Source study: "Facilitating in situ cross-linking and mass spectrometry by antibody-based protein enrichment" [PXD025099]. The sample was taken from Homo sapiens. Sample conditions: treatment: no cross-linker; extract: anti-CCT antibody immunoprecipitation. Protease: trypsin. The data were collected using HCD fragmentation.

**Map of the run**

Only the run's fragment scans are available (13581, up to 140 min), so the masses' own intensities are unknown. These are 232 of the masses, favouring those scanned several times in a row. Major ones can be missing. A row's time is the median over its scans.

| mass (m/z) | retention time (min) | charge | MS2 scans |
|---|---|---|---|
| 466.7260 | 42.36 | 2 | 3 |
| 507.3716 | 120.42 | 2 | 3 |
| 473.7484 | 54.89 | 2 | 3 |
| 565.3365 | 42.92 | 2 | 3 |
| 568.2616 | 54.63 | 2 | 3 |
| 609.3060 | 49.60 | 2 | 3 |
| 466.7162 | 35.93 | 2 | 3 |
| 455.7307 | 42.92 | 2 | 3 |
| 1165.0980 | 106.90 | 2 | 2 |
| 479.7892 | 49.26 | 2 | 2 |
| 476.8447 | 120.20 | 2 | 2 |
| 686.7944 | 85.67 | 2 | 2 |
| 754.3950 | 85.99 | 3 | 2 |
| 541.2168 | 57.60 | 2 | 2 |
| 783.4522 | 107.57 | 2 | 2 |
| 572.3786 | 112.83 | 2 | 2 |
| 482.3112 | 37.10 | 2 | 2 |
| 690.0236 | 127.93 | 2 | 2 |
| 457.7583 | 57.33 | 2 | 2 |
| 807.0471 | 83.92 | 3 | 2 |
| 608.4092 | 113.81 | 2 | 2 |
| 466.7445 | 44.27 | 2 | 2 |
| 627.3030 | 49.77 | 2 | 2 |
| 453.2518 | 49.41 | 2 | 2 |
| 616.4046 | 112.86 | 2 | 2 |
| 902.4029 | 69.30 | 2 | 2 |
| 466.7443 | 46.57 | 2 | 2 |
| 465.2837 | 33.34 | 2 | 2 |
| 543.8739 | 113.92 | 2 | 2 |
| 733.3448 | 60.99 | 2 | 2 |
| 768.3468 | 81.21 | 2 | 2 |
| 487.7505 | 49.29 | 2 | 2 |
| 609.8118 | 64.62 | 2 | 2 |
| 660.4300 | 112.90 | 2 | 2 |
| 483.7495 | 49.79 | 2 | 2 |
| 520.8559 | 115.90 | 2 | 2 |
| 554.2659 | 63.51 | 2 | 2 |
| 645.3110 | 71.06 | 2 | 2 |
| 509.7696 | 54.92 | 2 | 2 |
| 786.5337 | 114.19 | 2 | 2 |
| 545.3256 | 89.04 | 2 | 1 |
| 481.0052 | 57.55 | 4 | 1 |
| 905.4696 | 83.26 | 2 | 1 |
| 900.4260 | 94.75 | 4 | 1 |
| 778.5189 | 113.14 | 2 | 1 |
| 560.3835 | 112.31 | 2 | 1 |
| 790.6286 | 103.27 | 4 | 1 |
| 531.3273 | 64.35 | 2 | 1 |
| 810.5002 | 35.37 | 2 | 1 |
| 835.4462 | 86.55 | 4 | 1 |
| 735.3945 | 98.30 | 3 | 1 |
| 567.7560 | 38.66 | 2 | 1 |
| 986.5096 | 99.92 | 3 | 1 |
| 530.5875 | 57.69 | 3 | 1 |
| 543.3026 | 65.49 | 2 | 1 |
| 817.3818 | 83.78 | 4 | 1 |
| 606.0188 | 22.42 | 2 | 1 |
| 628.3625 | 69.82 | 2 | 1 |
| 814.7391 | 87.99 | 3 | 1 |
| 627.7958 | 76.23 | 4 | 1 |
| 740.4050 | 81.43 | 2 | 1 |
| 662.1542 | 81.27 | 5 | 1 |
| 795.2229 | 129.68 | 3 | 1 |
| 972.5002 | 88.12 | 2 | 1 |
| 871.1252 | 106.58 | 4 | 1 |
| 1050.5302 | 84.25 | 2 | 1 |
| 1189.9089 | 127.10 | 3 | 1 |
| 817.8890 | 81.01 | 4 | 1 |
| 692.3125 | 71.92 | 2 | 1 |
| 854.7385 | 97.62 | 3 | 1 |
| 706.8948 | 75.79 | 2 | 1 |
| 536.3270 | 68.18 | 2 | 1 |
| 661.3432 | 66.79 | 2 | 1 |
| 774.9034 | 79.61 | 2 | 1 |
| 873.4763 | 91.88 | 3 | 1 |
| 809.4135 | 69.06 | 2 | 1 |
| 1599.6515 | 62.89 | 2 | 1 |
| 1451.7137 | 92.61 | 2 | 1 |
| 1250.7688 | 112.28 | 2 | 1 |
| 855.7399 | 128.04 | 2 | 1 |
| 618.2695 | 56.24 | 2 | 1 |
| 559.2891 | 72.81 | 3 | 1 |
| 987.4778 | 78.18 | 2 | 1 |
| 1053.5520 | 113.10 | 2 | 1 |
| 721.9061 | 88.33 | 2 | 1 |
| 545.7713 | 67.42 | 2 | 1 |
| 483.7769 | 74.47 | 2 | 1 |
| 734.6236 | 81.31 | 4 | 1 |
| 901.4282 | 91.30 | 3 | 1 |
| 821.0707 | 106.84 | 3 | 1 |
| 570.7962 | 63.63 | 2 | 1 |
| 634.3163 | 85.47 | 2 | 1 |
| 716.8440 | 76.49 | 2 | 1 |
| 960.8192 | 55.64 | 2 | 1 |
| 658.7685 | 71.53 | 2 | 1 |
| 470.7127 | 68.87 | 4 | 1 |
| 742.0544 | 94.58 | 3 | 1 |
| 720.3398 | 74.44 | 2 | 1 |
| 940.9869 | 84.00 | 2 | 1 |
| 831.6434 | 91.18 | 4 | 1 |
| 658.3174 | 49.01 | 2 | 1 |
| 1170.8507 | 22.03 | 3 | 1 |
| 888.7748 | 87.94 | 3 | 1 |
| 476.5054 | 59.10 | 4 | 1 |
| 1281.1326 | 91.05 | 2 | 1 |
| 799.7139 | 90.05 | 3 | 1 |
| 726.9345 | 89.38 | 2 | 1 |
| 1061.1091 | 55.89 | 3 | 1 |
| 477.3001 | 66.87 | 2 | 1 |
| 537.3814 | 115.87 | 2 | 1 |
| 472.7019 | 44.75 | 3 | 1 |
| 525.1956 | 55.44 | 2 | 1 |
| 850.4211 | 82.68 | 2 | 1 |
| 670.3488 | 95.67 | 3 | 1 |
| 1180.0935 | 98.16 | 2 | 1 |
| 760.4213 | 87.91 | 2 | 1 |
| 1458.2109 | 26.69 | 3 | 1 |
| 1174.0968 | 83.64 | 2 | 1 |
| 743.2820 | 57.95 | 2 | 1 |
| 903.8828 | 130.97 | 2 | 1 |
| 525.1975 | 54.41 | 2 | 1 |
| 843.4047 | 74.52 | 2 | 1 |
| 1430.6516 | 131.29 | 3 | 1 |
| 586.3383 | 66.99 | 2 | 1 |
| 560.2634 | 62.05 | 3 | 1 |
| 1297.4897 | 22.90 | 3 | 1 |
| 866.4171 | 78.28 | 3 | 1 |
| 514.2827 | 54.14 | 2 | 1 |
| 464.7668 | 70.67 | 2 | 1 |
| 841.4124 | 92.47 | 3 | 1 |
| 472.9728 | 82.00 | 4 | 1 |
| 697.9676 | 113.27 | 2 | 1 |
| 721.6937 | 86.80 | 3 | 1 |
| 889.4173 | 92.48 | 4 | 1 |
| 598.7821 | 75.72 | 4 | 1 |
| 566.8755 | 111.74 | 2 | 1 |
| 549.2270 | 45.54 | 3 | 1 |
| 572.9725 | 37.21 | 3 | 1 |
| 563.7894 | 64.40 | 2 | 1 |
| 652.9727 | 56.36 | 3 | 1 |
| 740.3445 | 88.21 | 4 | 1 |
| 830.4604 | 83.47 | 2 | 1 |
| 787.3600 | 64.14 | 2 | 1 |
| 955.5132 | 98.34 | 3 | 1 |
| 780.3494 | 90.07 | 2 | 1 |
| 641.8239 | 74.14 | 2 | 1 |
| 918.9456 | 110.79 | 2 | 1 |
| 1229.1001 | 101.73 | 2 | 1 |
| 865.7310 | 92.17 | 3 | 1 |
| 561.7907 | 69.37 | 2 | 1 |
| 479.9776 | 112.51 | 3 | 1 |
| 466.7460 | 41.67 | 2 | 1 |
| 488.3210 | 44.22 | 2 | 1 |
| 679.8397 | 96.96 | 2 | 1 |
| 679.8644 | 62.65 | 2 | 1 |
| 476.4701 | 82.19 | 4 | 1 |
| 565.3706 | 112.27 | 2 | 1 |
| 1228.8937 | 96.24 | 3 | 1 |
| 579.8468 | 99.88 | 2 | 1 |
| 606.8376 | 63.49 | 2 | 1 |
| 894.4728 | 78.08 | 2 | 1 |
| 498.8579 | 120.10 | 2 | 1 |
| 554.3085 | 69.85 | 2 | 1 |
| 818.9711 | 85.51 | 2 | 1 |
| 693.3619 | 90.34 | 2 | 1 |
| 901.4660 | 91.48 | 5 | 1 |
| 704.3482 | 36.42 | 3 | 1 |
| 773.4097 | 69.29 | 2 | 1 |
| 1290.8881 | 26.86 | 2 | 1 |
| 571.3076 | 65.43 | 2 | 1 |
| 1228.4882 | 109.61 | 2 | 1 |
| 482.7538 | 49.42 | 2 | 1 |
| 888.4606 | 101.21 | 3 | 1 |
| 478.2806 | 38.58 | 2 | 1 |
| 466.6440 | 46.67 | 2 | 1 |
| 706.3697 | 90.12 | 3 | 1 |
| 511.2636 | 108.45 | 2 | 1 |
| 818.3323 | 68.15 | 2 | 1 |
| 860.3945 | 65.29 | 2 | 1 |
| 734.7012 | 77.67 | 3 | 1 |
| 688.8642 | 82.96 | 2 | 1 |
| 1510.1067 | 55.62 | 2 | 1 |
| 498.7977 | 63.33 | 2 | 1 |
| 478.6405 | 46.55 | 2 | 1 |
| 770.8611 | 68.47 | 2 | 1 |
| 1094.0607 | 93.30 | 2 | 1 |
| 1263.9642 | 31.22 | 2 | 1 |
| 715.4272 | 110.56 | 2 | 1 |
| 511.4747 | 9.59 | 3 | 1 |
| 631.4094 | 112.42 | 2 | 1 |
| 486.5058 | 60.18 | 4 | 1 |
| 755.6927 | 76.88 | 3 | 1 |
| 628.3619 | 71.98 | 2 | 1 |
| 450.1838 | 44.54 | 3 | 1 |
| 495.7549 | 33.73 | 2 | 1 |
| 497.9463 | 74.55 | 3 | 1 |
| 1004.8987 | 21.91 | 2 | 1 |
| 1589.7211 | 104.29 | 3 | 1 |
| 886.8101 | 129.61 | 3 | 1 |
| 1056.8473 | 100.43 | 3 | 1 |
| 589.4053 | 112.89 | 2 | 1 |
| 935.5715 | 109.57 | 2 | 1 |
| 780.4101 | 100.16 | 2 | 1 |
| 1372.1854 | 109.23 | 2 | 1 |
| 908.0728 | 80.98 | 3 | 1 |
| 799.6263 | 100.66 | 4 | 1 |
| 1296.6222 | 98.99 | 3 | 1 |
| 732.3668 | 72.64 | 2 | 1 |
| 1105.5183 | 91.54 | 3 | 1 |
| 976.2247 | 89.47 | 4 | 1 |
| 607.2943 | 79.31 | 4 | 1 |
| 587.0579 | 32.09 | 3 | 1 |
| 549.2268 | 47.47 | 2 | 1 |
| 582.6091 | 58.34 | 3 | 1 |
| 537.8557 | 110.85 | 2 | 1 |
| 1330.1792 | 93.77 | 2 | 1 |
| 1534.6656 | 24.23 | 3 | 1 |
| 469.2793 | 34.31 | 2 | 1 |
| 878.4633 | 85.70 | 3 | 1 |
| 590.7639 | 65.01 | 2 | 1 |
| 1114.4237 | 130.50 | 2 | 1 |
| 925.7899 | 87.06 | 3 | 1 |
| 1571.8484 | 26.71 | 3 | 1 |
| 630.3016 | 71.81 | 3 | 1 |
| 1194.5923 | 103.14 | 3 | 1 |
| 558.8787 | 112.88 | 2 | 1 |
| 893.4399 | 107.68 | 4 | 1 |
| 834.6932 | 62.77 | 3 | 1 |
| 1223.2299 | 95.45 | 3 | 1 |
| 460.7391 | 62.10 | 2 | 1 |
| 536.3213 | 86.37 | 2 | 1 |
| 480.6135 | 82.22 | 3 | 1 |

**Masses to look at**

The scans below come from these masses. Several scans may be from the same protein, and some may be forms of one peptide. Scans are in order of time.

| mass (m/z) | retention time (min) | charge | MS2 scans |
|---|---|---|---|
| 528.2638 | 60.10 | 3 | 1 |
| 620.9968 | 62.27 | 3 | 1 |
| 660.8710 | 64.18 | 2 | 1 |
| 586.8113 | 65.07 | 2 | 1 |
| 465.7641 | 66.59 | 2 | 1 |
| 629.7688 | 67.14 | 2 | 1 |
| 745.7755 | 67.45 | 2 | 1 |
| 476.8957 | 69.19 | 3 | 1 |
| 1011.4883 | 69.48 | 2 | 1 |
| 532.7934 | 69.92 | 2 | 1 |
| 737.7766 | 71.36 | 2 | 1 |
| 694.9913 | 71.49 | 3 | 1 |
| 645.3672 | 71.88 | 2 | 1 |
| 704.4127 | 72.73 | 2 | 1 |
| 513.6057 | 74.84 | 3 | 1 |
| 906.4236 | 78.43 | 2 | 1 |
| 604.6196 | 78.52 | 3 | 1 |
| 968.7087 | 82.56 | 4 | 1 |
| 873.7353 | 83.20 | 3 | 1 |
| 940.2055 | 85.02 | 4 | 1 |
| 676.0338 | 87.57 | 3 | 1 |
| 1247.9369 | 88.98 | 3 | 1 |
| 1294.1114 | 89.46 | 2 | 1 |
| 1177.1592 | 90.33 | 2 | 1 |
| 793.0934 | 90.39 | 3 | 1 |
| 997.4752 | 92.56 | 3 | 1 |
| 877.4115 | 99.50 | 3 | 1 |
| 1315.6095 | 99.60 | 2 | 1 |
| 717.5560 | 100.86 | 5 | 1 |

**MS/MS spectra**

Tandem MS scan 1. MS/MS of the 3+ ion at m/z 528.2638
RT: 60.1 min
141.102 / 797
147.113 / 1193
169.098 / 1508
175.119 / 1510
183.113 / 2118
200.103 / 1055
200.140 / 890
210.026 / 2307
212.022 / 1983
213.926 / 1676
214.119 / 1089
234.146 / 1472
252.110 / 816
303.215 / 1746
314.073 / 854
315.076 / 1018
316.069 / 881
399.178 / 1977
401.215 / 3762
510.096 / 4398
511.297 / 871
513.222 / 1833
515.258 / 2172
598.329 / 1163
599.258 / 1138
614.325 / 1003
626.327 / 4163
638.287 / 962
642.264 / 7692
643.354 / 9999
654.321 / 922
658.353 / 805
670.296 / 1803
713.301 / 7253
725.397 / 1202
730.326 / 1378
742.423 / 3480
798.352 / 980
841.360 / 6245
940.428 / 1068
Proposed sequence: (carb)-AFHNEAQVNPERK
Estimated probability: 90%
Annotation:
m/z 643.354: y5
m/z 642.264: b5
m/z 713.301: b6
m/z 841.360: b7
m/z 626.327: y5-NH3
m/z 742.423: y6
m/z 399.178: b3
m/z 513.222: b4
m/z 303.215: y2
m/z 725.397: y6-NH3
m/z 147.113: y1
m/z 214.119: int VN
m/z 940.428: b8
m/z 200.103: int AQ
m/z 511.297: y4-H2O
m/z 252.110: int HN

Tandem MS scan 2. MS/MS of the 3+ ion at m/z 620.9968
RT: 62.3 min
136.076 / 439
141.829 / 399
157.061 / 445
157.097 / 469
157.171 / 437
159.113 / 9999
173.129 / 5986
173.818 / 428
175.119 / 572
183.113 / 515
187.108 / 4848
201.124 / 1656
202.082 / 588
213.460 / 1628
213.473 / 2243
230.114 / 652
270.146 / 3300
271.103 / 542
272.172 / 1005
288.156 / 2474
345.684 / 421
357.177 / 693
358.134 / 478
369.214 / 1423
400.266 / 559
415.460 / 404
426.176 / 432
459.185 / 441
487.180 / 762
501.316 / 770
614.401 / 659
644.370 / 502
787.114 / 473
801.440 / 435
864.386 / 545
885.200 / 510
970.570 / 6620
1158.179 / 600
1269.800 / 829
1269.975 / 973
Proposed sequence: SVTVSSNSEPSTALTKPR
Estimated probability: 90%
Annotation:
m/z 159.113: a2
m/z 970.570: y9
m/z 173.129: int VT-CO
m/z 187.108: b2
m/z 270.146: b3-H2O
m/z 288.156: b3
m/z 201.124: int VT
m/z 369.214: b4-H2O
m/z 272.172: y2
m/z 501.316: y4
m/z 357.177: int PSTA
m/z 614.401: y5
m/z 202.082: int SN
m/z 175.119: y1
m/z 400.266: y3
m/z 183.113: int VT-H2O

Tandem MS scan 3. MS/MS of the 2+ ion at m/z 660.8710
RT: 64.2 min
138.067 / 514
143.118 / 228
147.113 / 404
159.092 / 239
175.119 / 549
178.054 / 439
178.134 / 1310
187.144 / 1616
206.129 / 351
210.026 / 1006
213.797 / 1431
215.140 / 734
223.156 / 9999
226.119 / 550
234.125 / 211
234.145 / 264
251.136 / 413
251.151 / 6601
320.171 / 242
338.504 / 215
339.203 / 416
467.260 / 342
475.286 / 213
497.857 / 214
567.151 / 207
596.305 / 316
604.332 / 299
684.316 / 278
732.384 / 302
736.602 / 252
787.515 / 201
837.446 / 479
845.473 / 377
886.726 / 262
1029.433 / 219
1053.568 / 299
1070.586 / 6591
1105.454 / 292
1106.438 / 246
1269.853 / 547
Proposed sequence: HIPQLQEQLSK
Estimated probability: 99%
Annotation:
m/z 223.156: a2
m/z 251.151: b2
m/z 1070.586: y9
m/z 226.119: int PQ
m/z 339.203: int IPQ
m/z 147.113: y1
m/z 845.473: y7
m/z 467.260: int PQLQ
m/z 596.305: int PQLQE
m/z 732.384: y6
m/z 1053.568: y9-NH3
m/z 604.332: y5
m/z 234.145: y2
m/z 475.286: y4

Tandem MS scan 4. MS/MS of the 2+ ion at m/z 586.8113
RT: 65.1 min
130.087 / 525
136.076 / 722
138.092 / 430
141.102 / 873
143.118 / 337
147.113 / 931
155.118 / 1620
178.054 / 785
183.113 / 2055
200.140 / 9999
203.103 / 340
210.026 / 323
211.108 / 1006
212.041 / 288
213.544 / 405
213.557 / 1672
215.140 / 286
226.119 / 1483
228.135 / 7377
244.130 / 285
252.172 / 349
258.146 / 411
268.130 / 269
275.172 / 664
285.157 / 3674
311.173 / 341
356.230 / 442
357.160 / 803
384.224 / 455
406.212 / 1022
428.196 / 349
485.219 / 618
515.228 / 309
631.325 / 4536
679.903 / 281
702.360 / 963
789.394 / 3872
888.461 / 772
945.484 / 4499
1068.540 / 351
Proposed sequence: NLGVSAPQMQK
Estimated probability: 99%
Annotation:
m/z 200.140: a2
m/z 228.135: b2
m/z 631.325: y5
m/z 945.484: y9
m/z 789.394: y7
m/z 285.157: b3
m/z 226.119: int PQ
m/z 406.212: y3
m/z 211.108: b2-NH3
m/z 702.360: y6
m/z 147.113: y1
m/z 357.160: int PQM
m/z 888.461: y8
m/z 275.172: y2
m/z 485.219: int PQMQ
m/z 130.087: y1-NH3
m/z 384.224: b4
m/z 356.230: a4
m/z 258.146: y2-NH3
m/z 428.196: int APQM
m/z 244.130: int GVS
m/z 268.130: b3-NH3

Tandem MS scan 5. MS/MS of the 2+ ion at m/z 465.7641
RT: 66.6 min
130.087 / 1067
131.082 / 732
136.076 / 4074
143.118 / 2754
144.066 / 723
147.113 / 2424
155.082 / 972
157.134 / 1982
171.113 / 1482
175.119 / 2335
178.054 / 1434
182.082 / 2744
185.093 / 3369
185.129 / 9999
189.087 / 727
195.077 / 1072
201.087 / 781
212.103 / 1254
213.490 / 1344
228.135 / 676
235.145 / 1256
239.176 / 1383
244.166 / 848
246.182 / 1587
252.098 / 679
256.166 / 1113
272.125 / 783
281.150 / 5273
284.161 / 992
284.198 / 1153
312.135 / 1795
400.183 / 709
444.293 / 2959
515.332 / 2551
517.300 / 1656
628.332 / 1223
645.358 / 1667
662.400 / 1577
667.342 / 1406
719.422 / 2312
Proposed sequence: NPGFAAVVR
Estimated probability: 99%
Annotation:
m/z 444.293: y4
m/z 515.332: y5
m/z 175.119: y1
m/z 719.422: y7
m/z 662.400: y6
m/z 212.103: b2
m/z 195.077: b2-NH3
m/z 252.098: b3-NH3

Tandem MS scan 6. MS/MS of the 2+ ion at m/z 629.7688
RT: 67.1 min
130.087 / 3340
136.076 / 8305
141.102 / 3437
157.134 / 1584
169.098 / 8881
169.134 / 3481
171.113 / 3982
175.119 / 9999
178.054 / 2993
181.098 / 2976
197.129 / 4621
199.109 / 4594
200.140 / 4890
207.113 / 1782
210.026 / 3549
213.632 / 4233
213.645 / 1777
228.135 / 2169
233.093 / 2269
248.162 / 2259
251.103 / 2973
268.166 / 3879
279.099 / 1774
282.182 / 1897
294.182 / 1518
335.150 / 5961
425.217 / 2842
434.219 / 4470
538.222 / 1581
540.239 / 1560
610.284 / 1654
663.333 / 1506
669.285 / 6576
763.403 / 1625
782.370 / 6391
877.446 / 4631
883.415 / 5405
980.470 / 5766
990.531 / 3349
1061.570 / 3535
Proposed sequence: NLQDAMQVC(cam)R, carrying an aluminium ion in place of three protons (+23.958 Da) at an undetermined site
Estimated probability: 40%
Annotation:
m/z 175.119: y1
m/z 335.150: y2
m/z 200.140: a2
m/z 434.219: y3
m/z 228.135: b2

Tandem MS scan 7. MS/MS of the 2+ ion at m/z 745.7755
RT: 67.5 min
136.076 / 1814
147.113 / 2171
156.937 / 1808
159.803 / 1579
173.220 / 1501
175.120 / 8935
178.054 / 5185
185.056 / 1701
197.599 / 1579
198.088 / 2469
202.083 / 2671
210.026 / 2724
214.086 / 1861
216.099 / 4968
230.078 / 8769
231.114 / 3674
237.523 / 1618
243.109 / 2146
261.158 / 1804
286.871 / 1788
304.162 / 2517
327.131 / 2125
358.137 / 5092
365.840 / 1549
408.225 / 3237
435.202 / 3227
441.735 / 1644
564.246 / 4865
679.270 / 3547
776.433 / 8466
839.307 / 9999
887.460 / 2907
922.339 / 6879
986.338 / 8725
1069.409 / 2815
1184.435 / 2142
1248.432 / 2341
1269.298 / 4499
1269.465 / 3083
Proposed sequence: GANDFM(ox)C(cam)DEMER
Estimated probability: 99%
Annotation:
m/z 839.307: y6
m/z 175.120: y1
m/z 986.338: y7
m/z 922.339: y7-CH4SO
m/z 358.137: b4
m/z 564.246: y4
m/z 679.270: y5
m/z 435.202: y3
m/z 1069.409: y8-CH4SO
m/z 304.162: y2
m/z 1248.432: y9
m/z 243.109: b3
m/z 1184.435: y9-CH4SO

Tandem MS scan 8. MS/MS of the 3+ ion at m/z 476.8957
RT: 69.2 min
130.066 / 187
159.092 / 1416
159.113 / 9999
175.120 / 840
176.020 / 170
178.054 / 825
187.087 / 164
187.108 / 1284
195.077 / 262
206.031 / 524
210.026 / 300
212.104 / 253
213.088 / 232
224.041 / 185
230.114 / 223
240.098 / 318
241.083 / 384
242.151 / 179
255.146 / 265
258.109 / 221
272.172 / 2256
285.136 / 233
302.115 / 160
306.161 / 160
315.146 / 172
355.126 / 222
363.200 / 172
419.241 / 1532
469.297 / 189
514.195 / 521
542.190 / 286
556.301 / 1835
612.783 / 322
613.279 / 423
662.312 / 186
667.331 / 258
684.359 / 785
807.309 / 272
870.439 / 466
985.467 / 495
Proposed sequence: SVQEDWQHFPR
Estimated probability: 99%
Annotation:
m/z 159.113: a2
m/z 272.172: y2
m/z 556.301: y4
m/z 419.241: y3
m/z 159.092: immonium W
m/z 187.108: b2
m/z 175.120: y1
m/z 684.359: y5
m/z 985.467: y7
m/z 870.439: y6
m/z 613.279: y9-NH3^2+
m/z 612.783: y9-H2O^2+
m/z 240.098: int QE-H2O
m/z 255.146: y2-NH3
m/z 667.331: y5-NH3
m/z 285.136: int HF
m/z 230.114: int QE-CO
m/z 258.109: int QE
m/z 662.312: y10-H2O^2+
m/z 315.146: int WQ
m/z 302.115: int DW

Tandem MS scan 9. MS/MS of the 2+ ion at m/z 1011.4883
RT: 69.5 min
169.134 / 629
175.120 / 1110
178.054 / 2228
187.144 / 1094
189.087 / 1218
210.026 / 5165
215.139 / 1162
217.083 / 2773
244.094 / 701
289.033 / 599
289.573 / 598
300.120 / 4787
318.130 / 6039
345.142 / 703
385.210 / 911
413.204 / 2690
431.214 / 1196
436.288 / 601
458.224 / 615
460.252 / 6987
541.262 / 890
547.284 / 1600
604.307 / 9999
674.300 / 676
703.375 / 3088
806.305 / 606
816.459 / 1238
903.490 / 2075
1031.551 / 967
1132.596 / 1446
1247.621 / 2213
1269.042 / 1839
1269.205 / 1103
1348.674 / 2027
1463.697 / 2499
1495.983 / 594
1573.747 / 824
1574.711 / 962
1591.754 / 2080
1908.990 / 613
Proposed sequence: SETIQDTDTQSLVGSPSTR
Estimated probability: 99%
Annotation:
m/z 604.307: y6
m/z 460.252: y4
m/z 318.130: b3
m/z 300.120: b3-H2O
m/z 703.375: y7
m/z 217.083: b2
m/z 413.204: b4-H2O
m/z 1463.697: y14
m/z 1247.621: y12
m/z 1591.754: y15
m/z 903.490: y9
m/z 1348.674: y13
m/z 547.284: y5
m/z 1132.596: y11
m/z 816.459: y8
m/z 189.087: a2
m/z 431.214: b4
m/z 215.139: int TI
m/z 175.120: y1
m/z 187.144: int TI-CO
m/z 1031.551: y10
m/z 541.262: b5-H2O
m/z 1573.747: y15-H2O
m/z 345.142: int QDT
m/z 244.094: int QD
m/z 674.300: b6
m/z 458.224: int TIQD

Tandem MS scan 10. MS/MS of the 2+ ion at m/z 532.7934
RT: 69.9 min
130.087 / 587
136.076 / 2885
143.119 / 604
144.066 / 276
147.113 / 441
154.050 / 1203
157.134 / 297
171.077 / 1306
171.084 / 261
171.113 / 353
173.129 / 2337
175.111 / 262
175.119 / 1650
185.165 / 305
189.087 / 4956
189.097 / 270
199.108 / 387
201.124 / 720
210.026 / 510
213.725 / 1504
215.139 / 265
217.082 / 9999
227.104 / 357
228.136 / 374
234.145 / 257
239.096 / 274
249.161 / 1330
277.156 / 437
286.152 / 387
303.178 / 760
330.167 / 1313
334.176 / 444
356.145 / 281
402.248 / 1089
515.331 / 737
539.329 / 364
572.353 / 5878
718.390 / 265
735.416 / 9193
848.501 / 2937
Proposed sequence: SEIYGLVQR
Estimated probability: 99%
Annotation:
m/z 217.082: b2
m/z 735.416: y6
m/z 572.353: y5
m/z 189.087: a2
m/z 848.501: y7
m/z 136.076: immonium Y
m/z 175.119: y1
m/z 249.161: int IY-CO
m/z 330.167: b3
m/z 402.248: y3
m/z 303.178: y2
m/z 515.331: y4
m/z 143.119: int GL-CO
m/z 334.176: int IYG
m/z 277.156: int IY
m/z 286.152: y2-NH3
m/z 228.136: int VQ
m/z 171.113: int GL
m/z 718.390: y6-NH3

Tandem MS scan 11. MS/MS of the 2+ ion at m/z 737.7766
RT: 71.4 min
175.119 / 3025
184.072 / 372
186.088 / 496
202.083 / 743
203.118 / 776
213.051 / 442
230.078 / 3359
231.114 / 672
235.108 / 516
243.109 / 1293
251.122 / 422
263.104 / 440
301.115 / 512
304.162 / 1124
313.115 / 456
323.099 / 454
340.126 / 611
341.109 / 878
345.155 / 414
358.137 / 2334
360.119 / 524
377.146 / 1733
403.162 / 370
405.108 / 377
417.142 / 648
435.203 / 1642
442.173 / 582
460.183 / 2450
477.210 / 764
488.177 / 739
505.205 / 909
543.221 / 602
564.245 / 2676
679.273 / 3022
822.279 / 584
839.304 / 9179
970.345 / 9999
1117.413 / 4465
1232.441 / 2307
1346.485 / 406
Relative to scan 7, the neutral mass is about 16.00 Da lighter. The peaks in common include scan 7's b3, b4, y1, y2, y3, y4, y5 and y6. Moved by the same mass: scan 7's y7 to 970.345, y9 to 1232.441.
Proposed sequence: GANDFMC(cam)DEMER
Estimated probability: 99%
Annotation:
m/z 970.345: y7
m/z 839.304: y6
m/z 1117.413: y8
m/z 230.078: int ND
m/z 175.119: y1
m/z 679.273: y5
m/z 564.245: y4
m/z 358.137: b4
m/z 1232.441: y9
m/z 377.146: int NDF
m/z 435.203: y3
m/z 243.109: b3
m/z 304.162: y2
m/z 505.205: b5
m/z 341.109: b4-NH3
m/z 477.210: a5
m/z 202.083: int ND-CO
m/z 488.177: b5-NH3
m/z 340.126: b4-H2O
m/z 822.279: y6-NH3
m/z 235.108: int DF-CO
m/z 301.115: int AND
m/z 186.088: int AN
m/z 263.104: int DF
m/z 1346.485: y10
m/z 405.108: int C(cam)DE

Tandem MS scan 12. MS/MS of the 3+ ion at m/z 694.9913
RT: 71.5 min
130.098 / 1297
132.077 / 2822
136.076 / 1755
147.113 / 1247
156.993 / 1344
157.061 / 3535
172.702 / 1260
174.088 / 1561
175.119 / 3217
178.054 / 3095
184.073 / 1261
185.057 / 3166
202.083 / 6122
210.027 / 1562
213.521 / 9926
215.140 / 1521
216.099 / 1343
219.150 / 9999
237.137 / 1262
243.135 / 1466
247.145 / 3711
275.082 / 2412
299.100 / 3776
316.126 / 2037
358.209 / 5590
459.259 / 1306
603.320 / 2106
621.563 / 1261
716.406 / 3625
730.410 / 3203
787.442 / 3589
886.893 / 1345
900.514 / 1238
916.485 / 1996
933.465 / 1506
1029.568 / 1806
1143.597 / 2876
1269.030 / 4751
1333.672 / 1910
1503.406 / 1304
Proposed sequence: SNNC(cam)FQSSELEALENGKR
Estimated probability: 90%
Annotation:
m/z 202.083: b2
m/z 299.100: b3-NH3
m/z 716.406: y6
m/z 787.442: y7
m/z 175.119: y1
m/z 185.057: b2-NH3
m/z 603.320: y5
m/z 316.126: b3
m/z 916.485: y8
m/z 1029.568: y9
m/z 174.088: a2
m/z 184.073: b2-H2O

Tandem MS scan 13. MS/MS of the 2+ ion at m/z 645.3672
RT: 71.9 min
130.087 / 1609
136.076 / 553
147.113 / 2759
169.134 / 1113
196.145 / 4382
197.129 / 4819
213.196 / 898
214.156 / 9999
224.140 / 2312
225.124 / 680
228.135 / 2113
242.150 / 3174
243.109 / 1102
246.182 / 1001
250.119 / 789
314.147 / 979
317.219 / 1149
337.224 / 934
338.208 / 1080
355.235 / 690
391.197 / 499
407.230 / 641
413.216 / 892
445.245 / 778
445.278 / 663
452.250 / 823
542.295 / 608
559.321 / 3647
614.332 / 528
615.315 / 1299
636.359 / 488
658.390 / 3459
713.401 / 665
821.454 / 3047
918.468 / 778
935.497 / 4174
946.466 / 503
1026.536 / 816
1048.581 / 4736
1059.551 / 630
Proposed sequence: QILNYVNQAVK
Estimated probability: 99%
Annotation:
m/z 214.156: a2
m/z 1048.581: y9
m/z 935.497: y8
m/z 559.321: y5
m/z 658.390: y6
m/z 242.150: b2
m/z 821.454: y7
m/z 147.113: y1
m/z 224.140: b2-H2O
m/z 228.135: int LN
m/z 130.087: y1-NH3
m/z 615.315: b5-NH3
m/z 317.219: y3
m/z 243.109: int NQ
m/z 338.208: b3-NH3
m/z 246.182: y2
m/z 314.147: int NQA
m/z 337.224: b3-H2O
m/z 413.216: int VNQA
m/z 452.250: b4-NH3
m/z 1026.536: b9-H2O
m/z 918.468: y8-NH3
m/z 355.235: b3
m/z 225.124: b2-NH3
m/z 713.401: b6-H2O
m/z 445.278: y4
m/z 542.295: y5-NH3
m/z 136.076: immonium Y
m/z 614.332: b5-H2O
m/z 391.197: int LNY
m/z 636.359: parent-H2O^2+

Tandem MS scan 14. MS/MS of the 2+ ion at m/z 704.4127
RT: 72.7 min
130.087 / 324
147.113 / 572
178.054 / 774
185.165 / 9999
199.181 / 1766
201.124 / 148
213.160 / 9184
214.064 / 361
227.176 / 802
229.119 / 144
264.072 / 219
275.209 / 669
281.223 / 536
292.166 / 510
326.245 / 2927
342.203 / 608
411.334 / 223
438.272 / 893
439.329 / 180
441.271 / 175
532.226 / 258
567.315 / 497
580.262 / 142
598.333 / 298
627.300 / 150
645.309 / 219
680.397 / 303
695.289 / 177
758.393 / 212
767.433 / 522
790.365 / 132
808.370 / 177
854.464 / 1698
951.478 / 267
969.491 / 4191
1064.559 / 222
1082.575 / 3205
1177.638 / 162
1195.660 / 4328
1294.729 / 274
Proposed sequence: IVLLDSSLEYKK
Estimated probability: 99%
Annotation:
m/z 185.165: a2
m/z 213.160: b2
m/z 1195.660: y10
m/z 969.491: y8
m/z 1082.575: y9
m/z 326.245: b3
m/z 199.181: int LL-CO
m/z 854.464: y7
m/z 438.272: y3
m/z 227.176: int LL
m/z 275.209: y2
m/z 342.203: int LLD
m/z 147.113: y1
m/z 767.433: y6
m/z 292.166: int YK
m/z 567.315: y4
m/z 130.087: y1-NH3
m/z 680.397: y5
m/z 598.333: y10^2+
m/z 1294.729: y11
m/z 951.478: y8-H2O
m/z 411.334: a4
m/z 1064.559: y9-H2O
m/z 439.329: b4
m/z 441.271: int VLLD
m/z 1177.638: y10-H2O
m/z 201.124: int SL
m/z 229.119: int LD

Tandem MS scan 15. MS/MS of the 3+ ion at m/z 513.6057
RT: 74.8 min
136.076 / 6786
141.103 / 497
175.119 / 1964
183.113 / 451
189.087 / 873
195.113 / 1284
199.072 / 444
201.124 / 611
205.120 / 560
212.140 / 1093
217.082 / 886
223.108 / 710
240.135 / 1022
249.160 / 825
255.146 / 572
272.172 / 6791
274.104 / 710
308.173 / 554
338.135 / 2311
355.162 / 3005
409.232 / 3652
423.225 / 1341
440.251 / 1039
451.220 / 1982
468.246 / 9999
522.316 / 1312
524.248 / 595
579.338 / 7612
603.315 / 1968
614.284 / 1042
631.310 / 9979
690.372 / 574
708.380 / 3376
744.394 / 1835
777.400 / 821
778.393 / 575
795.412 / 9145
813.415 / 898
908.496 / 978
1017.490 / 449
Proposed sequence: none found

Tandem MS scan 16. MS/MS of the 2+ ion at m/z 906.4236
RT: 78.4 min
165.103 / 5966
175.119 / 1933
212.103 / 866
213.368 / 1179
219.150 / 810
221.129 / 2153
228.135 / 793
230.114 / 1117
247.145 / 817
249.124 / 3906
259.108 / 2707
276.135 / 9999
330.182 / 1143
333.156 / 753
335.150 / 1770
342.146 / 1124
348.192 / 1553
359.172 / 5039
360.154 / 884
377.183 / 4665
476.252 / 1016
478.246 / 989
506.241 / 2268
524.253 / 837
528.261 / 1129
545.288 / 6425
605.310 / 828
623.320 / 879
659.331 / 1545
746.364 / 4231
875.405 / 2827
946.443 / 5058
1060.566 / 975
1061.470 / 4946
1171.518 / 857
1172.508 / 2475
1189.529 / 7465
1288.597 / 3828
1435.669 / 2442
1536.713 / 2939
Proposed sequence: FQTFVQDAESNPLC(cam)R
Estimated probability: 99%
Annotation:
m/z 276.135: b2
m/z 1189.529: y10
m/z 545.288: y4
m/z 946.443: y8
m/z 359.172: b3-H2O
m/z 1061.470: y9
m/z 377.183: b3
m/z 746.364: y6
m/z 249.124: int TF
m/z 1288.597: y11
m/z 1536.713: y13
m/z 875.405: y7
m/z 259.108: b2-NH3
m/z 1172.508: y10-NH3
m/z 1435.669: y12
m/z 506.241: b4-H2O
m/z 221.129: int TF-CO
m/z 175.119: y1
m/z 335.150: y2
m/z 348.192: int TFV
m/z 659.331: y5
m/z 330.182: int TFV-H2O
m/z 528.261: y4-NH3
m/z 230.114: int QT
m/z 476.252: int QTFV
m/z 360.154: b3-NH3
m/z 623.320: b5
m/z 212.103: int NP
m/z 1171.518: y10-H2O
m/z 524.253: b4
m/z 605.310: b5-H2O
m/z 247.145: int FV
m/z 219.150: int FV-CO
m/z 228.135: int VQ

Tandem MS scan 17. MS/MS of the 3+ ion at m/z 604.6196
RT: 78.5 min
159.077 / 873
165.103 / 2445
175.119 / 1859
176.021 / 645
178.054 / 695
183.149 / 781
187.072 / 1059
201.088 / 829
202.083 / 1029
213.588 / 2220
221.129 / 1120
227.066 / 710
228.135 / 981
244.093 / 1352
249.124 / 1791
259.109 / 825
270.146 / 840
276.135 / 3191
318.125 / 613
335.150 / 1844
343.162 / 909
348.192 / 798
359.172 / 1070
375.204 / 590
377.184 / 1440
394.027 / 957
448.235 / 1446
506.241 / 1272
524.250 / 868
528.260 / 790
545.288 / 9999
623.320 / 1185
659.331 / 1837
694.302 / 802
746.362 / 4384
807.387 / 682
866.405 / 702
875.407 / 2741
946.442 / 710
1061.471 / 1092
The same neutral mass as scan 16, at another charge and at about the same time. The peaks in common include scan 16's y1, y2, y4, y5, y6, y7, y8 and y9.
Proposed sequence: FQTFVQDAESNPLC(cam)R
Estimated probability: 99%
Annotation:
m/z 545.288: y4
m/z 746.362: y6
m/z 276.135: b2
m/z 875.407: y7
m/z 175.119: y1
m/z 335.150: y2
m/z 659.331: y5
m/z 249.124: int TF
m/z 448.235: y3
m/z 377.184: b3
m/z 244.093: int QD
m/z 506.241: b4-H2O
m/z 623.320: b5
m/z 221.129: int TF-CO
m/z 1061.471: y9
m/z 359.172: b3-H2O
m/z 187.072: int DA
m/z 202.083: int SN
m/z 228.135: int VQ
m/z 343.162: int VQD
m/z 159.077: int DA-CO
m/z 524.250: b4
m/z 201.088: int AE
m/z 259.109: b2-NH3
m/z 348.192: int TFV
m/z 528.260: y4-NH3
m/z 946.442: y8
m/z 866.405: b7
m/z 318.125: y2-NH3
m/z 375.204: int FVQ

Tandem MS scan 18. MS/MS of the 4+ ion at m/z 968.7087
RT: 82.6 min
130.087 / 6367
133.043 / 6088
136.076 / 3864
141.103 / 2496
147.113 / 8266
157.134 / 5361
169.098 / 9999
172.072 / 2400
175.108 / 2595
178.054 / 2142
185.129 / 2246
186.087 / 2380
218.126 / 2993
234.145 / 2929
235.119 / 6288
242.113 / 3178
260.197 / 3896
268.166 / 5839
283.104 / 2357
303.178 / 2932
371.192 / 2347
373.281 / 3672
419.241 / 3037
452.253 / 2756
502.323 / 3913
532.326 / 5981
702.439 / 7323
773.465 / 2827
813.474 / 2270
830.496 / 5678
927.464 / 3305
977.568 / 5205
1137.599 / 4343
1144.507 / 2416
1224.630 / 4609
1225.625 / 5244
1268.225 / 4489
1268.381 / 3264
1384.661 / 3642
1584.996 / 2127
Proposed sequence: IAPHIIGAEDDDFGTEHEQINGQC(cam)SC(cam)FQSIELLK
Estimated probability: 90%
Annotation:
m/z 169.098: int AP
m/z 147.113: y1
m/z 130.087: y1-NH3
m/z 235.119: int PH
m/z 133.043: immonium C(cam)
m/z 532.326: b5
m/z 830.496: y7
m/z 157.134: a2
m/z 1225.625: y10 isotope
m/z 977.568: y8
m/z 1224.630: y10
m/z 1137.599: y9
m/z 502.323: y4
m/z 260.197: y2
m/z 373.281: y3
m/z 1384.661: y11
m/z 419.241: b4
m/z 773.465: b8
m/z 141.103: int AP-CO
m/z 172.072: int NG
m/z 186.087: int GQ
m/z 371.192: int EQI
m/z 813.474: y7-NH3
m/z 185.129: b2

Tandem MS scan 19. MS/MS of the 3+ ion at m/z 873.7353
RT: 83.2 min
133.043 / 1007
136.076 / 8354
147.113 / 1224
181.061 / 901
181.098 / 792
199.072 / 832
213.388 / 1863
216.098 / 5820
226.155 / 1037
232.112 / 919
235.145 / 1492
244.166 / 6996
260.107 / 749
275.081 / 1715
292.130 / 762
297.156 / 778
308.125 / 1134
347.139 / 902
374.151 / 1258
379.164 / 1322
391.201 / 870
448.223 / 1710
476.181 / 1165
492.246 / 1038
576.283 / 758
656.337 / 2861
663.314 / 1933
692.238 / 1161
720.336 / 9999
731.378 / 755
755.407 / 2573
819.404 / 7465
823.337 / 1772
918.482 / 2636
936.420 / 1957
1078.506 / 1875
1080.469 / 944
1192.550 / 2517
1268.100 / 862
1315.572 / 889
Proposed sequence: SQMESM(ox)LISGYALNC(cam)VVGSQGM(ox)PK
Estimated probability: 98%
Annotation:
m/z 720.336: y7
m/z 136.076: immonium Y
m/z 819.404: y8
m/z 244.166: y2
m/z 216.098: b2
m/z 656.337: y7-CH4SO
m/z 918.482: y9
m/z 755.407: y8-CH4SO
m/z 1192.550: y11
m/z 936.420: b8
m/z 663.314: y6
m/z 1078.506: y10
m/z 823.337: b7
m/z 275.081: int NC(cam)
m/z 448.223: y4
m/z 379.164: int SGYA
m/z 374.151: int NC(cam)V
m/z 147.113: y1
m/z 476.181: b4
m/z 692.238: b6-H2O
m/z 308.125: int SGY
m/z 226.155: y2-H2O
m/z 133.043: immonium C(cam)
m/z 1080.469: b10
m/z 232.112: int QM-CO
m/z 347.139: b3
m/z 391.201: y3
m/z 199.072: b2-NH3
m/z 292.130: int GYA
m/z 576.283: y5
m/z 260.107: int QM

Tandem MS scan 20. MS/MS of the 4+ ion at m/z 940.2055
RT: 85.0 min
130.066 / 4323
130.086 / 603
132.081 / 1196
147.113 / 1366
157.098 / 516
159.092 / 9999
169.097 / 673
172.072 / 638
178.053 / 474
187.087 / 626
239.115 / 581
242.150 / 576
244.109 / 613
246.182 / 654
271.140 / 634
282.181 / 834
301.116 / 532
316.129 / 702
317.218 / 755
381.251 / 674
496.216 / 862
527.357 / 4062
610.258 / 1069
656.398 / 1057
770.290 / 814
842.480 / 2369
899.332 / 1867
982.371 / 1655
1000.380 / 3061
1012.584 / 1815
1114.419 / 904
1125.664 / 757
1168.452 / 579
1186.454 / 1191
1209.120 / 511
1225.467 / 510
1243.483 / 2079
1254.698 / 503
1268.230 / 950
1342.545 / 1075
Proposed sequence: HTQENC(cam)ETWGVNGETGTLVDM(ox)KELGIWEPLAVK
Estimated probability: 99%
Annotation:
m/z 159.092: immonium W
m/z 527.357: y5
m/z 1000.380: b8
m/z 842.480: y7
m/z 1243.483: b10
m/z 899.332: b7
m/z 1012.584: y9
m/z 982.371: b8-H2O
m/z 147.113: y1
m/z 1186.454: b9
m/z 1342.545: b11
m/z 610.258: b5
m/z 656.398: y6
m/z 496.216: b4
m/z 282.181: int PLA
m/z 770.290: b6
m/z 1125.664: y10
m/z 317.218: y3
m/z 316.129: int WE
m/z 381.251: int PLAV
m/z 246.182: y2
m/z 172.072: int NG
m/z 271.140: int GVN
m/z 244.109: int WG
m/z 130.086: y1-NH3
m/z 239.115: b2
m/z 1168.452: b9-H2O
m/z 301.116: int NGE
m/z 157.098: int GV
m/z 1225.467: b10-H2O

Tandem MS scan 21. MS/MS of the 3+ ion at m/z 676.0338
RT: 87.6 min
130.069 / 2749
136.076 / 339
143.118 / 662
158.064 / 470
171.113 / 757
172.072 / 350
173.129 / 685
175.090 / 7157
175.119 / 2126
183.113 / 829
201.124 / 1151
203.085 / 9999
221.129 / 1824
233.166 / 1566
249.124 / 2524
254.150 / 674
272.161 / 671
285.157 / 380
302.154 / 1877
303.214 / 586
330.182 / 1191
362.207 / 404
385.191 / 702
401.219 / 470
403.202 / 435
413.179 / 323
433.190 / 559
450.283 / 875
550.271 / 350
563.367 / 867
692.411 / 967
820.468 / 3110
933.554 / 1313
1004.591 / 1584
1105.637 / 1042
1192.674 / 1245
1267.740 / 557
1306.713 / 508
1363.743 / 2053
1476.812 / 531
Proposed sequence: MAVTFIGNSTAIQELFKR
Estimated probability: 99%
Annotation:
m/z 203.085: b2
m/z 175.090: a2
m/z 820.468: y6
m/z 249.124: int TF
m/z 175.119: y1
m/z 1363.743: y12
m/z 302.154: b3
m/z 221.129: int TF-CO
m/z 1004.591: y8
m/z 933.554: y7
m/z 1192.674: y10
m/z 201.124: int VT
m/z 1105.637: y9
m/z 692.411: y5
m/z 450.283: y3
m/z 563.367: y4
m/z 183.113: int VT-H2O
m/z 171.113: int AV
m/z 385.191: b4-H2O
m/z 173.129: int VT-CO
m/z 254.150: int AVT-H2O
m/z 272.161: int AVT
m/z 143.118: int AV-CO
m/z 303.214: y2
m/z 1476.812: y13
m/z 1306.713: y11
m/z 403.202: b4
m/z 362.207: int TFI
m/z 285.157: int IGN
m/z 550.271: b5
m/z 172.072: int GN

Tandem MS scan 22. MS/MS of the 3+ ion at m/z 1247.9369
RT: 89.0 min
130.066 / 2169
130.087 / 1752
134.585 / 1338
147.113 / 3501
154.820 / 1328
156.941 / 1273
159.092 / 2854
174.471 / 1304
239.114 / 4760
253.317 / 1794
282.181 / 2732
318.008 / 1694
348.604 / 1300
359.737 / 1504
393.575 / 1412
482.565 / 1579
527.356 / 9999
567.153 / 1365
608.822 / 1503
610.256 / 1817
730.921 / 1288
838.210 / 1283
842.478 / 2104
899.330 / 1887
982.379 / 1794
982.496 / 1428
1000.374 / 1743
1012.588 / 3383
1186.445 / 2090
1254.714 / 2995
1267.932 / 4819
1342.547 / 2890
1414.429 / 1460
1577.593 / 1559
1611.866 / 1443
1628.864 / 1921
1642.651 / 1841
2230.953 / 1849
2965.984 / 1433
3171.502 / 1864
Relative to scan 20, the neutral mass is about 16.00 Da lighter. The peaks in common include scan 20's b7, b8, b9, b11, y1, y5, y7 and y9.
Proposed sequence: HTQENC(cam)ETWGVNGETGTLVDMKELGIWEPLAVK
Estimated probability: 90%
Annotation:
m/z 527.356: y5
m/z 239.114: b2
m/z 147.113: y1
m/z 1012.588: y9
m/z 1254.714: y11
m/z 1342.547: b11
m/z 159.092: immonium W
m/z 282.181: int PLA
m/z 842.478: y7
m/z 1186.445: b9
m/z 1628.864: y14
m/z 899.330: b7
m/z 1642.651: b14
m/z 610.256: b5
m/z 982.379: b8-H2O
m/z 130.087: y1-NH3
m/z 1000.374: b8
m/z 1611.866: y14-NH3

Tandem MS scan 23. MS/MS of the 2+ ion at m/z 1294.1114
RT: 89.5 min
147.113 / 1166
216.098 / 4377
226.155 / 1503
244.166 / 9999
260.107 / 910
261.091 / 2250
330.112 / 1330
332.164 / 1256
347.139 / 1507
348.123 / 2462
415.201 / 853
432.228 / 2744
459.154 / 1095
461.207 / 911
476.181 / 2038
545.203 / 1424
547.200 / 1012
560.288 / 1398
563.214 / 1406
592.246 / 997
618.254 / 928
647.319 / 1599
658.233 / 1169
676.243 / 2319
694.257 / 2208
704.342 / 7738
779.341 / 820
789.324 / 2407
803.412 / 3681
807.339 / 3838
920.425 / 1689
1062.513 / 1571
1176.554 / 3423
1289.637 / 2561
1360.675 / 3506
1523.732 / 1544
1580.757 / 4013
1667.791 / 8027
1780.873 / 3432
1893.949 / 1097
Compared with scan 19, the neutral mass is about 31.98 Da lighter. The peaks in common include that scan's b2, b3, b4, y1 and y2.
Proposed sequence: SQMESMLISGYALNC(cam)VVGSQGMPK
Estimated probability: 99%
Annotation:
m/z 244.166: y2
m/z 1667.791: y16
m/z 704.342: y7
m/z 216.098: b2
m/z 1580.757: y15
m/z 807.339: b7
m/z 803.412: y8
m/z 1360.675: y13
m/z 1780.873: y17
m/z 1176.554: y11
m/z 432.228: y4
m/z 1289.637: y12
m/z 348.123: int MES
m/z 789.324: b7-H2O
m/z 676.243: b6-H2O
m/z 261.091: int ME
m/z 694.257: b6
m/z 476.181: b4
m/z 920.425: b8
m/z 647.319: y6
m/z 1062.513: y10
m/z 1523.732: y14
m/z 347.139: b3
m/z 226.155: y2-H2O
m/z 545.203: b5-H2O
m/z 563.214: b5
m/z 560.288: y5
m/z 330.112: b3-NH3
m/z 332.164: int SML
m/z 147.113: y1
m/z 1893.949: y18
m/z 459.154: b4-NH3
m/z 461.207: int ESML
m/z 260.107: int QM
m/z 415.201: y4-NH3
m/z 779.341: a7

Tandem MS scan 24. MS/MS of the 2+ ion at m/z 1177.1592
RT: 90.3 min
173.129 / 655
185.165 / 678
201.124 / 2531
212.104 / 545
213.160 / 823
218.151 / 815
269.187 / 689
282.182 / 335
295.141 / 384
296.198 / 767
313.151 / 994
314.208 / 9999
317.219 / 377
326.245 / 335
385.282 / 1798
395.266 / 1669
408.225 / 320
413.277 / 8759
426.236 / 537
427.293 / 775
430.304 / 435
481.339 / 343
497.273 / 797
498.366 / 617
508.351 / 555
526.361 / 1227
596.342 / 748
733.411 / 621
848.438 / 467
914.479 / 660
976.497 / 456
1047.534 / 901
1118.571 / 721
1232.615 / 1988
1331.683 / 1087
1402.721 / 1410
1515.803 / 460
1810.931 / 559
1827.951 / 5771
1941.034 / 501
Proposed sequence: SLLVIPNTLAVNAAQDSTDLVAK
Estimated probability: 99%
Annotation:
m/z 314.208: b3
m/z 413.277: b4
m/z 1827.951: y18
m/z 201.124: b2
m/z 1232.615: y12
m/z 385.282: a4
m/z 395.266: b4-H2O
m/z 1402.721: y14
m/z 526.361: b5
m/z 1331.683: y13
m/z 313.151: int PNT
m/z 1047.534: y10
m/z 213.160: int LV
m/z 218.151: y2
m/z 497.273: int PNTLA
m/z 296.198: b3-H2O
m/z 596.342: int PNTLAV
m/z 1118.571: y11
m/z 185.165: int LV-CO
m/z 914.479: y18^2+
m/z 173.129: a2
m/z 733.411: y7
m/z 498.366: a5
m/z 1810.931: y18-NH3
m/z 508.351: b5-H2O
m/z 212.104: int PN
m/z 426.236: int IPNT
m/z 1941.034: y19
m/z 848.438: y8
m/z 1515.803: y15
m/z 976.497: y9
m/z 430.304: y4
m/z 295.141: int PNT-H2O
m/z 317.219: y3
m/z 326.245: int LLV

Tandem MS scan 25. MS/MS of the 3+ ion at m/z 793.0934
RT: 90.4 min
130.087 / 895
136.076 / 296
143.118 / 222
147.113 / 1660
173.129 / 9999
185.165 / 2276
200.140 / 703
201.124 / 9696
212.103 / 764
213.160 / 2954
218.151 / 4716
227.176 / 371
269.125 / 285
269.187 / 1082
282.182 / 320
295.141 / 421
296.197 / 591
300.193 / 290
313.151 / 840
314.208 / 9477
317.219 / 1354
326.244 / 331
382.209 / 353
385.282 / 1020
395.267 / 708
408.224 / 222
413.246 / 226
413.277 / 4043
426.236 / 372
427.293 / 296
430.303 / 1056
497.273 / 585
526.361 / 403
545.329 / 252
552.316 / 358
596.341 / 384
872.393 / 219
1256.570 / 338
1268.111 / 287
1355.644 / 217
Relative to scan 24, this peptide measures about 23.95 Da heavier. The peaks in common include scan 24's b2, b3, b4, b5, y2, y3 and y4. Moved by the same mass: that scan's y8 to 872.393, y12 to 1256.570, y13 to 1355.644.
Proposed sequence: SLLVIPNTLAVNAAQDSTDLVAK and an aluminium ion in place of three protons (+23.958 Da), position not fixed by the fragments
Estimated probability: 90%
Annotation:
m/z 173.129: a2
m/z 201.124: b2
m/z 314.208: b3
m/z 218.151: y2
m/z 413.277: b4
m/z 213.160: int LV
m/z 185.165: int LV-CO
m/z 147.113: y1
m/z 317.219: y3
m/z 430.303: y4
m/z 385.282: a4
m/z 130.087: y1-NH3
m/z 313.151: int PNT
m/z 212.103: int PN
m/z 395.267: b4-H2O
m/z 200.140: y2-H2O
m/z 296.197: b3-H2O
m/z 497.273: int PNTLA
m/z 295.141: int PNT-H2O
m/z 526.361: b5
m/z 596.341: int PNTLAV
m/z 426.236: int IPNT
m/z 227.176: int LL
m/z 1256.570: y12
m/z 326.244: int LLV
m/z 300.193: y3-NH3
m/z 545.329: y5
m/z 872.393: y8
m/z 1355.644: y13

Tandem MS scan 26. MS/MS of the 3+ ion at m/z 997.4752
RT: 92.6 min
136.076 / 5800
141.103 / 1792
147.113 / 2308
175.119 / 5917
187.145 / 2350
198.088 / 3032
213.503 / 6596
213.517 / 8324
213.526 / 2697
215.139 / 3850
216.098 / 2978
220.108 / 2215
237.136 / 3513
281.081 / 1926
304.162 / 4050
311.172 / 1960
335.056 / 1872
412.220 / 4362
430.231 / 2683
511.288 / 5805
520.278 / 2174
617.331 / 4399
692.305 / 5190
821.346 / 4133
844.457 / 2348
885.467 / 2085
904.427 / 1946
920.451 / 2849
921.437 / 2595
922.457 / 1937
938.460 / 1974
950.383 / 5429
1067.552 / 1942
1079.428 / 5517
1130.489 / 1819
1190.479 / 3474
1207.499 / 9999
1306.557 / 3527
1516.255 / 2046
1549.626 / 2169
Proposed sequence: TLNTVFDFPPPPLDQVQEEEC(cam)EVER selected as M+2
Estimated probability: 99%
Annotation:
m/z 1207.499: y9
m/z 175.119: y1
m/z 511.288: b5-H2O
m/z 1079.428: y8
m/z 950.383: y7
m/z 692.305: y5
m/z 617.331: int PPPPLD
m/z 412.220: b4-H2O
m/z 821.346: y6
m/z 304.162: y2
m/z 215.139: b2
m/z 1306.557: y10
m/z 1190.479: y9-NH3
m/z 198.088: int NT-H2O
m/z 216.098: int NT
m/z 920.451: b8-H2O
m/z 430.231: b4
m/z 921.437: b8-NH3
m/z 187.145: a2
m/z 520.278: int PPPLD
m/z 1549.626: y12
m/z 938.460: b8
m/z 311.172: b3-H2O

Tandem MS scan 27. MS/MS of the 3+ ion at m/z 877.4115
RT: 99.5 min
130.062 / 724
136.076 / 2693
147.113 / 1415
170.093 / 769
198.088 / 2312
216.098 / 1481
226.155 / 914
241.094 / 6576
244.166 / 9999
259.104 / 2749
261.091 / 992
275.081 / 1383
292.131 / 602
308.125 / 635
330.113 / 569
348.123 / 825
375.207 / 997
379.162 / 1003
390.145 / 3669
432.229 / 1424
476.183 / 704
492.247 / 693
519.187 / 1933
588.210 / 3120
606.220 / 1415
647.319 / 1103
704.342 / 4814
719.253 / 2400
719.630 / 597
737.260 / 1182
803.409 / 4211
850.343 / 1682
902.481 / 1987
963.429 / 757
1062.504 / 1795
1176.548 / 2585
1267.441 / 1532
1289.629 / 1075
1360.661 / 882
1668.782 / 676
Against scan 23, the neutral mass is about 43.00 Da heavier. Recurring here: that scan's y2, y4, y6, y7, y8, y10, y11 and y12. Shifted by that mass: that scan's b2 to 259.104, b3 to 390.145, b4 to 519.187, b5 to 606.220, b6 to 737.260.
Proposed sequence: (carb)-SQMESMLISGYALNC(cam)VVGSQGMPK
Estimated probability: 90%
Annotation:
m/z 244.166: y2
m/z 241.094: b2-H2O
m/z 704.342: y7
m/z 803.409: y8
m/z 390.145: b3
m/z 588.210: b5-H2O
m/z 259.104: b2
m/z 136.076: immonium Y
m/z 1176.548: y11
m/z 719.253: b6-H2O
m/z 198.088: int SQ-H2O
m/z 902.481: y9
m/z 519.187: b4
m/z 1062.504: y10
m/z 850.343: b7
m/z 216.098: int SQ
m/z 432.229: y4
m/z 147.113: y1
m/z 606.220: b5
m/z 275.081: int NC(cam)
m/z 737.260: b6
m/z 647.319: y6
m/z 1289.629: y12
m/z 379.162: int SGYA
m/z 375.207: y3
m/z 261.091: int ME
m/z 226.155: y2-H2O
m/z 348.123: int MES
m/z 963.429: b8
m/z 476.183: int QMES
m/z 308.125: int SGY
m/z 292.131: int GYA
m/z 330.113: int MES-H2O

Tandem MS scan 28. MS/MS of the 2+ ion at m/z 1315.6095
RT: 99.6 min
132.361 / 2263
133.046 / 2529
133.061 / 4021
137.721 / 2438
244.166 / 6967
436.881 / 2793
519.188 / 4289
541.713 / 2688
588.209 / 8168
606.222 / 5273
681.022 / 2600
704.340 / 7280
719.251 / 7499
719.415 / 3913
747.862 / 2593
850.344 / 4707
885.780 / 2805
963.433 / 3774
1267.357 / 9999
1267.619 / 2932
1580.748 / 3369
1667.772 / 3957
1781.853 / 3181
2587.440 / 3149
Proposed sequence: (carb)-SQMESMLISGYALNC(cam)VVGSQGMPK
Estimated probability: 40%
Annotation:
m/z 588.209: b5-H2O
m/z 719.251: b6-H2O
m/z 704.340: y7
m/z 244.166: y2
m/z 606.222: b5
m/z 850.344: b7
m/z 519.188: b4
m/z 1667.772: y16
m/z 963.433: b8
m/z 1580.748: y15

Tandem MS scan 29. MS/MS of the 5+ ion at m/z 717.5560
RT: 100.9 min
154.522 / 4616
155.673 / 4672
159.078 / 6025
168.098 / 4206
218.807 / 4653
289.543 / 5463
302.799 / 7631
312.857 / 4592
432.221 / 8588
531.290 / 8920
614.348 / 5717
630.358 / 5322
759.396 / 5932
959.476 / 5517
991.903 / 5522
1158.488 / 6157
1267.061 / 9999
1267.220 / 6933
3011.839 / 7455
Proposed sequence: ASGATILSTLANLEGEETFEAAM(ox)LGQAEEVVQER selected as M+3
Estimated probability: 45%
Other possibilities: ASGATILSTLAN(deam)LEGEETFEAAM(ox)LGQAEEVVQER selected as M+2 (10%)
The extra dalton could be deamidation or an isotope peak.
Annotation for the first candidate:
m/z 531.290: y4
m/z 432.221: y3
m/z 159.078: b2
m/z 759.396: y6
m/z 614.348: b7
m/z 959.476: y8
m/z 630.358: y5

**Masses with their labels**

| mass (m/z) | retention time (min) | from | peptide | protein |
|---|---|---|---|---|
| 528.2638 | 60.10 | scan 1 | (carb)-AFHNEAQVNPERK | TCP1 |
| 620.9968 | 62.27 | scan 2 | SVTVSSNSEPSTALTKPR | FGD6 |
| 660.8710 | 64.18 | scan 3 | HIPQLQEQLSK | ARHGEF12 |
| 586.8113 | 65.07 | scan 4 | NLGVSAPQMQK | FGD6 |
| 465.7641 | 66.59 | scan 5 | NPGFAAVVR | FGD6 |
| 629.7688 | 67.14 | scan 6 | NLQDAMQVC(cam)R with an aluminium ion in place of three protons (+23.958 Da); the site is not settled (only a guess) | CCT3, if the peptide is right |
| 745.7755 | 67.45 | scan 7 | GANDFM(ox)C(cam)DEMER | TCP1 |
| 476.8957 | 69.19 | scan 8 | SVQEDWQHFPR | ARHGEF12 |
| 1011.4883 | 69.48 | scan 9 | SETIQDTDTQSLVGSPSTR | ARHGEF12 |
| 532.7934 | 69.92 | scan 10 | SEIYGLVQR | ARHGEF12 |
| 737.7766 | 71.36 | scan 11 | GANDFMC(cam)DEMER | TCP1 |
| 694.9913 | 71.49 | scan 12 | SNNC(cam)FQSSELEALENGKR | FGD6 |
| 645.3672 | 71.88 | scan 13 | QILNYVNQAVK | ARHGEF12 |
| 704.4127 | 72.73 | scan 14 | IVLLDSSLEYKK | CCT3 |
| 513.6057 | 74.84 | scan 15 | unassigned | - |
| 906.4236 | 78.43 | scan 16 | FQTFVQDAESNPLC(cam)R | ARHGEF12 |
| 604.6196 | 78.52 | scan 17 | FQTFVQDAESNPLC(cam)R | ARHGEF12 |
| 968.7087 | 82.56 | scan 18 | IAPHIIGAEDDDFGTEHEQINGQC(cam)SC(cam)FQSIELLK | ARHGEF12 |
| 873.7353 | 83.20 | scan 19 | SQMESM(ox)LISGYALNC(cam)VVGSQGM(ox)PK | TCP1 |
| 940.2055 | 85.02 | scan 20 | HTQENC(cam)ETWGVNGETGTLVDM(ox)KELGIWEPLAVK | CCT3 |
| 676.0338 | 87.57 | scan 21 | MAVTFIGNSTAIQELFKR | TUBB |
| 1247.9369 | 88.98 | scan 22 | HTQENC(cam)ETWGVNGETGTLVDMKELGIWEPLAVK | CCT3 |
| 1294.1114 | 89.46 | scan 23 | SQMESMLISGYALNC(cam)VVGSQGMPK | TCP1 |
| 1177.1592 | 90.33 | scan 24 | SLLVIPNTLAVNAAQDSTDLVAK | TCP1 |
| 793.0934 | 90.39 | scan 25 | SLLVIPNTLAVNAAQDSTDLVAK, carrying an aluminium ion in place of three protons (+23.958 Da) at an undetermined site | TCP1 |
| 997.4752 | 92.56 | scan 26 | TLNTVFDFPPPPLDQVQEEEC(cam)EVER selected as M+2 | ARHGEF12 |
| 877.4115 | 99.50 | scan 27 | (carb)-SQMESMLISGYALNC(cam)VVGSQGMPK | TCP1 |
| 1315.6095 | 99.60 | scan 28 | (carb)-SQMESMLISGYALNC(cam)VVGSQGMPK (only a guess) | TCP1, if the peptide is right |
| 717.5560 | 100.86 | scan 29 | ASGATILSTLANLEGEETFEAAM(ox)LGQAEEVVQER selected as M+3 (only a guess) | TCP1, if the peptide is right |

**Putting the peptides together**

- Scans 1, 7, 11, 19, 23, 24, 25 and 27: 4 peptides of T-complex protein 1 subunit alpha (TCP1, P17987). These scans cover residues 204-227, 379-390, 444-466 and 469-481 of its 556 residues. Scans 28 and 29 may belong here too.
- Scans 2, 4, 5 and 12: 4 peptides of FYVE, RhoGEF and PH domain-containing protein 6 (FGD6, Q6ZV73). These scans cover residues 263-280, 472-482, 585-602 and 987-995 of its 1430 residues.
- Scans 3, 8, 9, 10, 13, 16, 17, 18 and 26: 8 peptides of Rho guanine nucleotide exchange factor 12 (ARHGEF12, Q9NZN5). These scans cover residues 63-71, 245-255, 327-379, 706-730, 908-922, 969-979 and 1273-1283 of its 1544 residues.
- Scans 14, 20 and 22: 2 peptides of T-complex protein 1 subunit gamma (CCT3, P49368). These scans cover residues 238-249 and 470-502 of its 545 residues. Scan 6 may belong here too.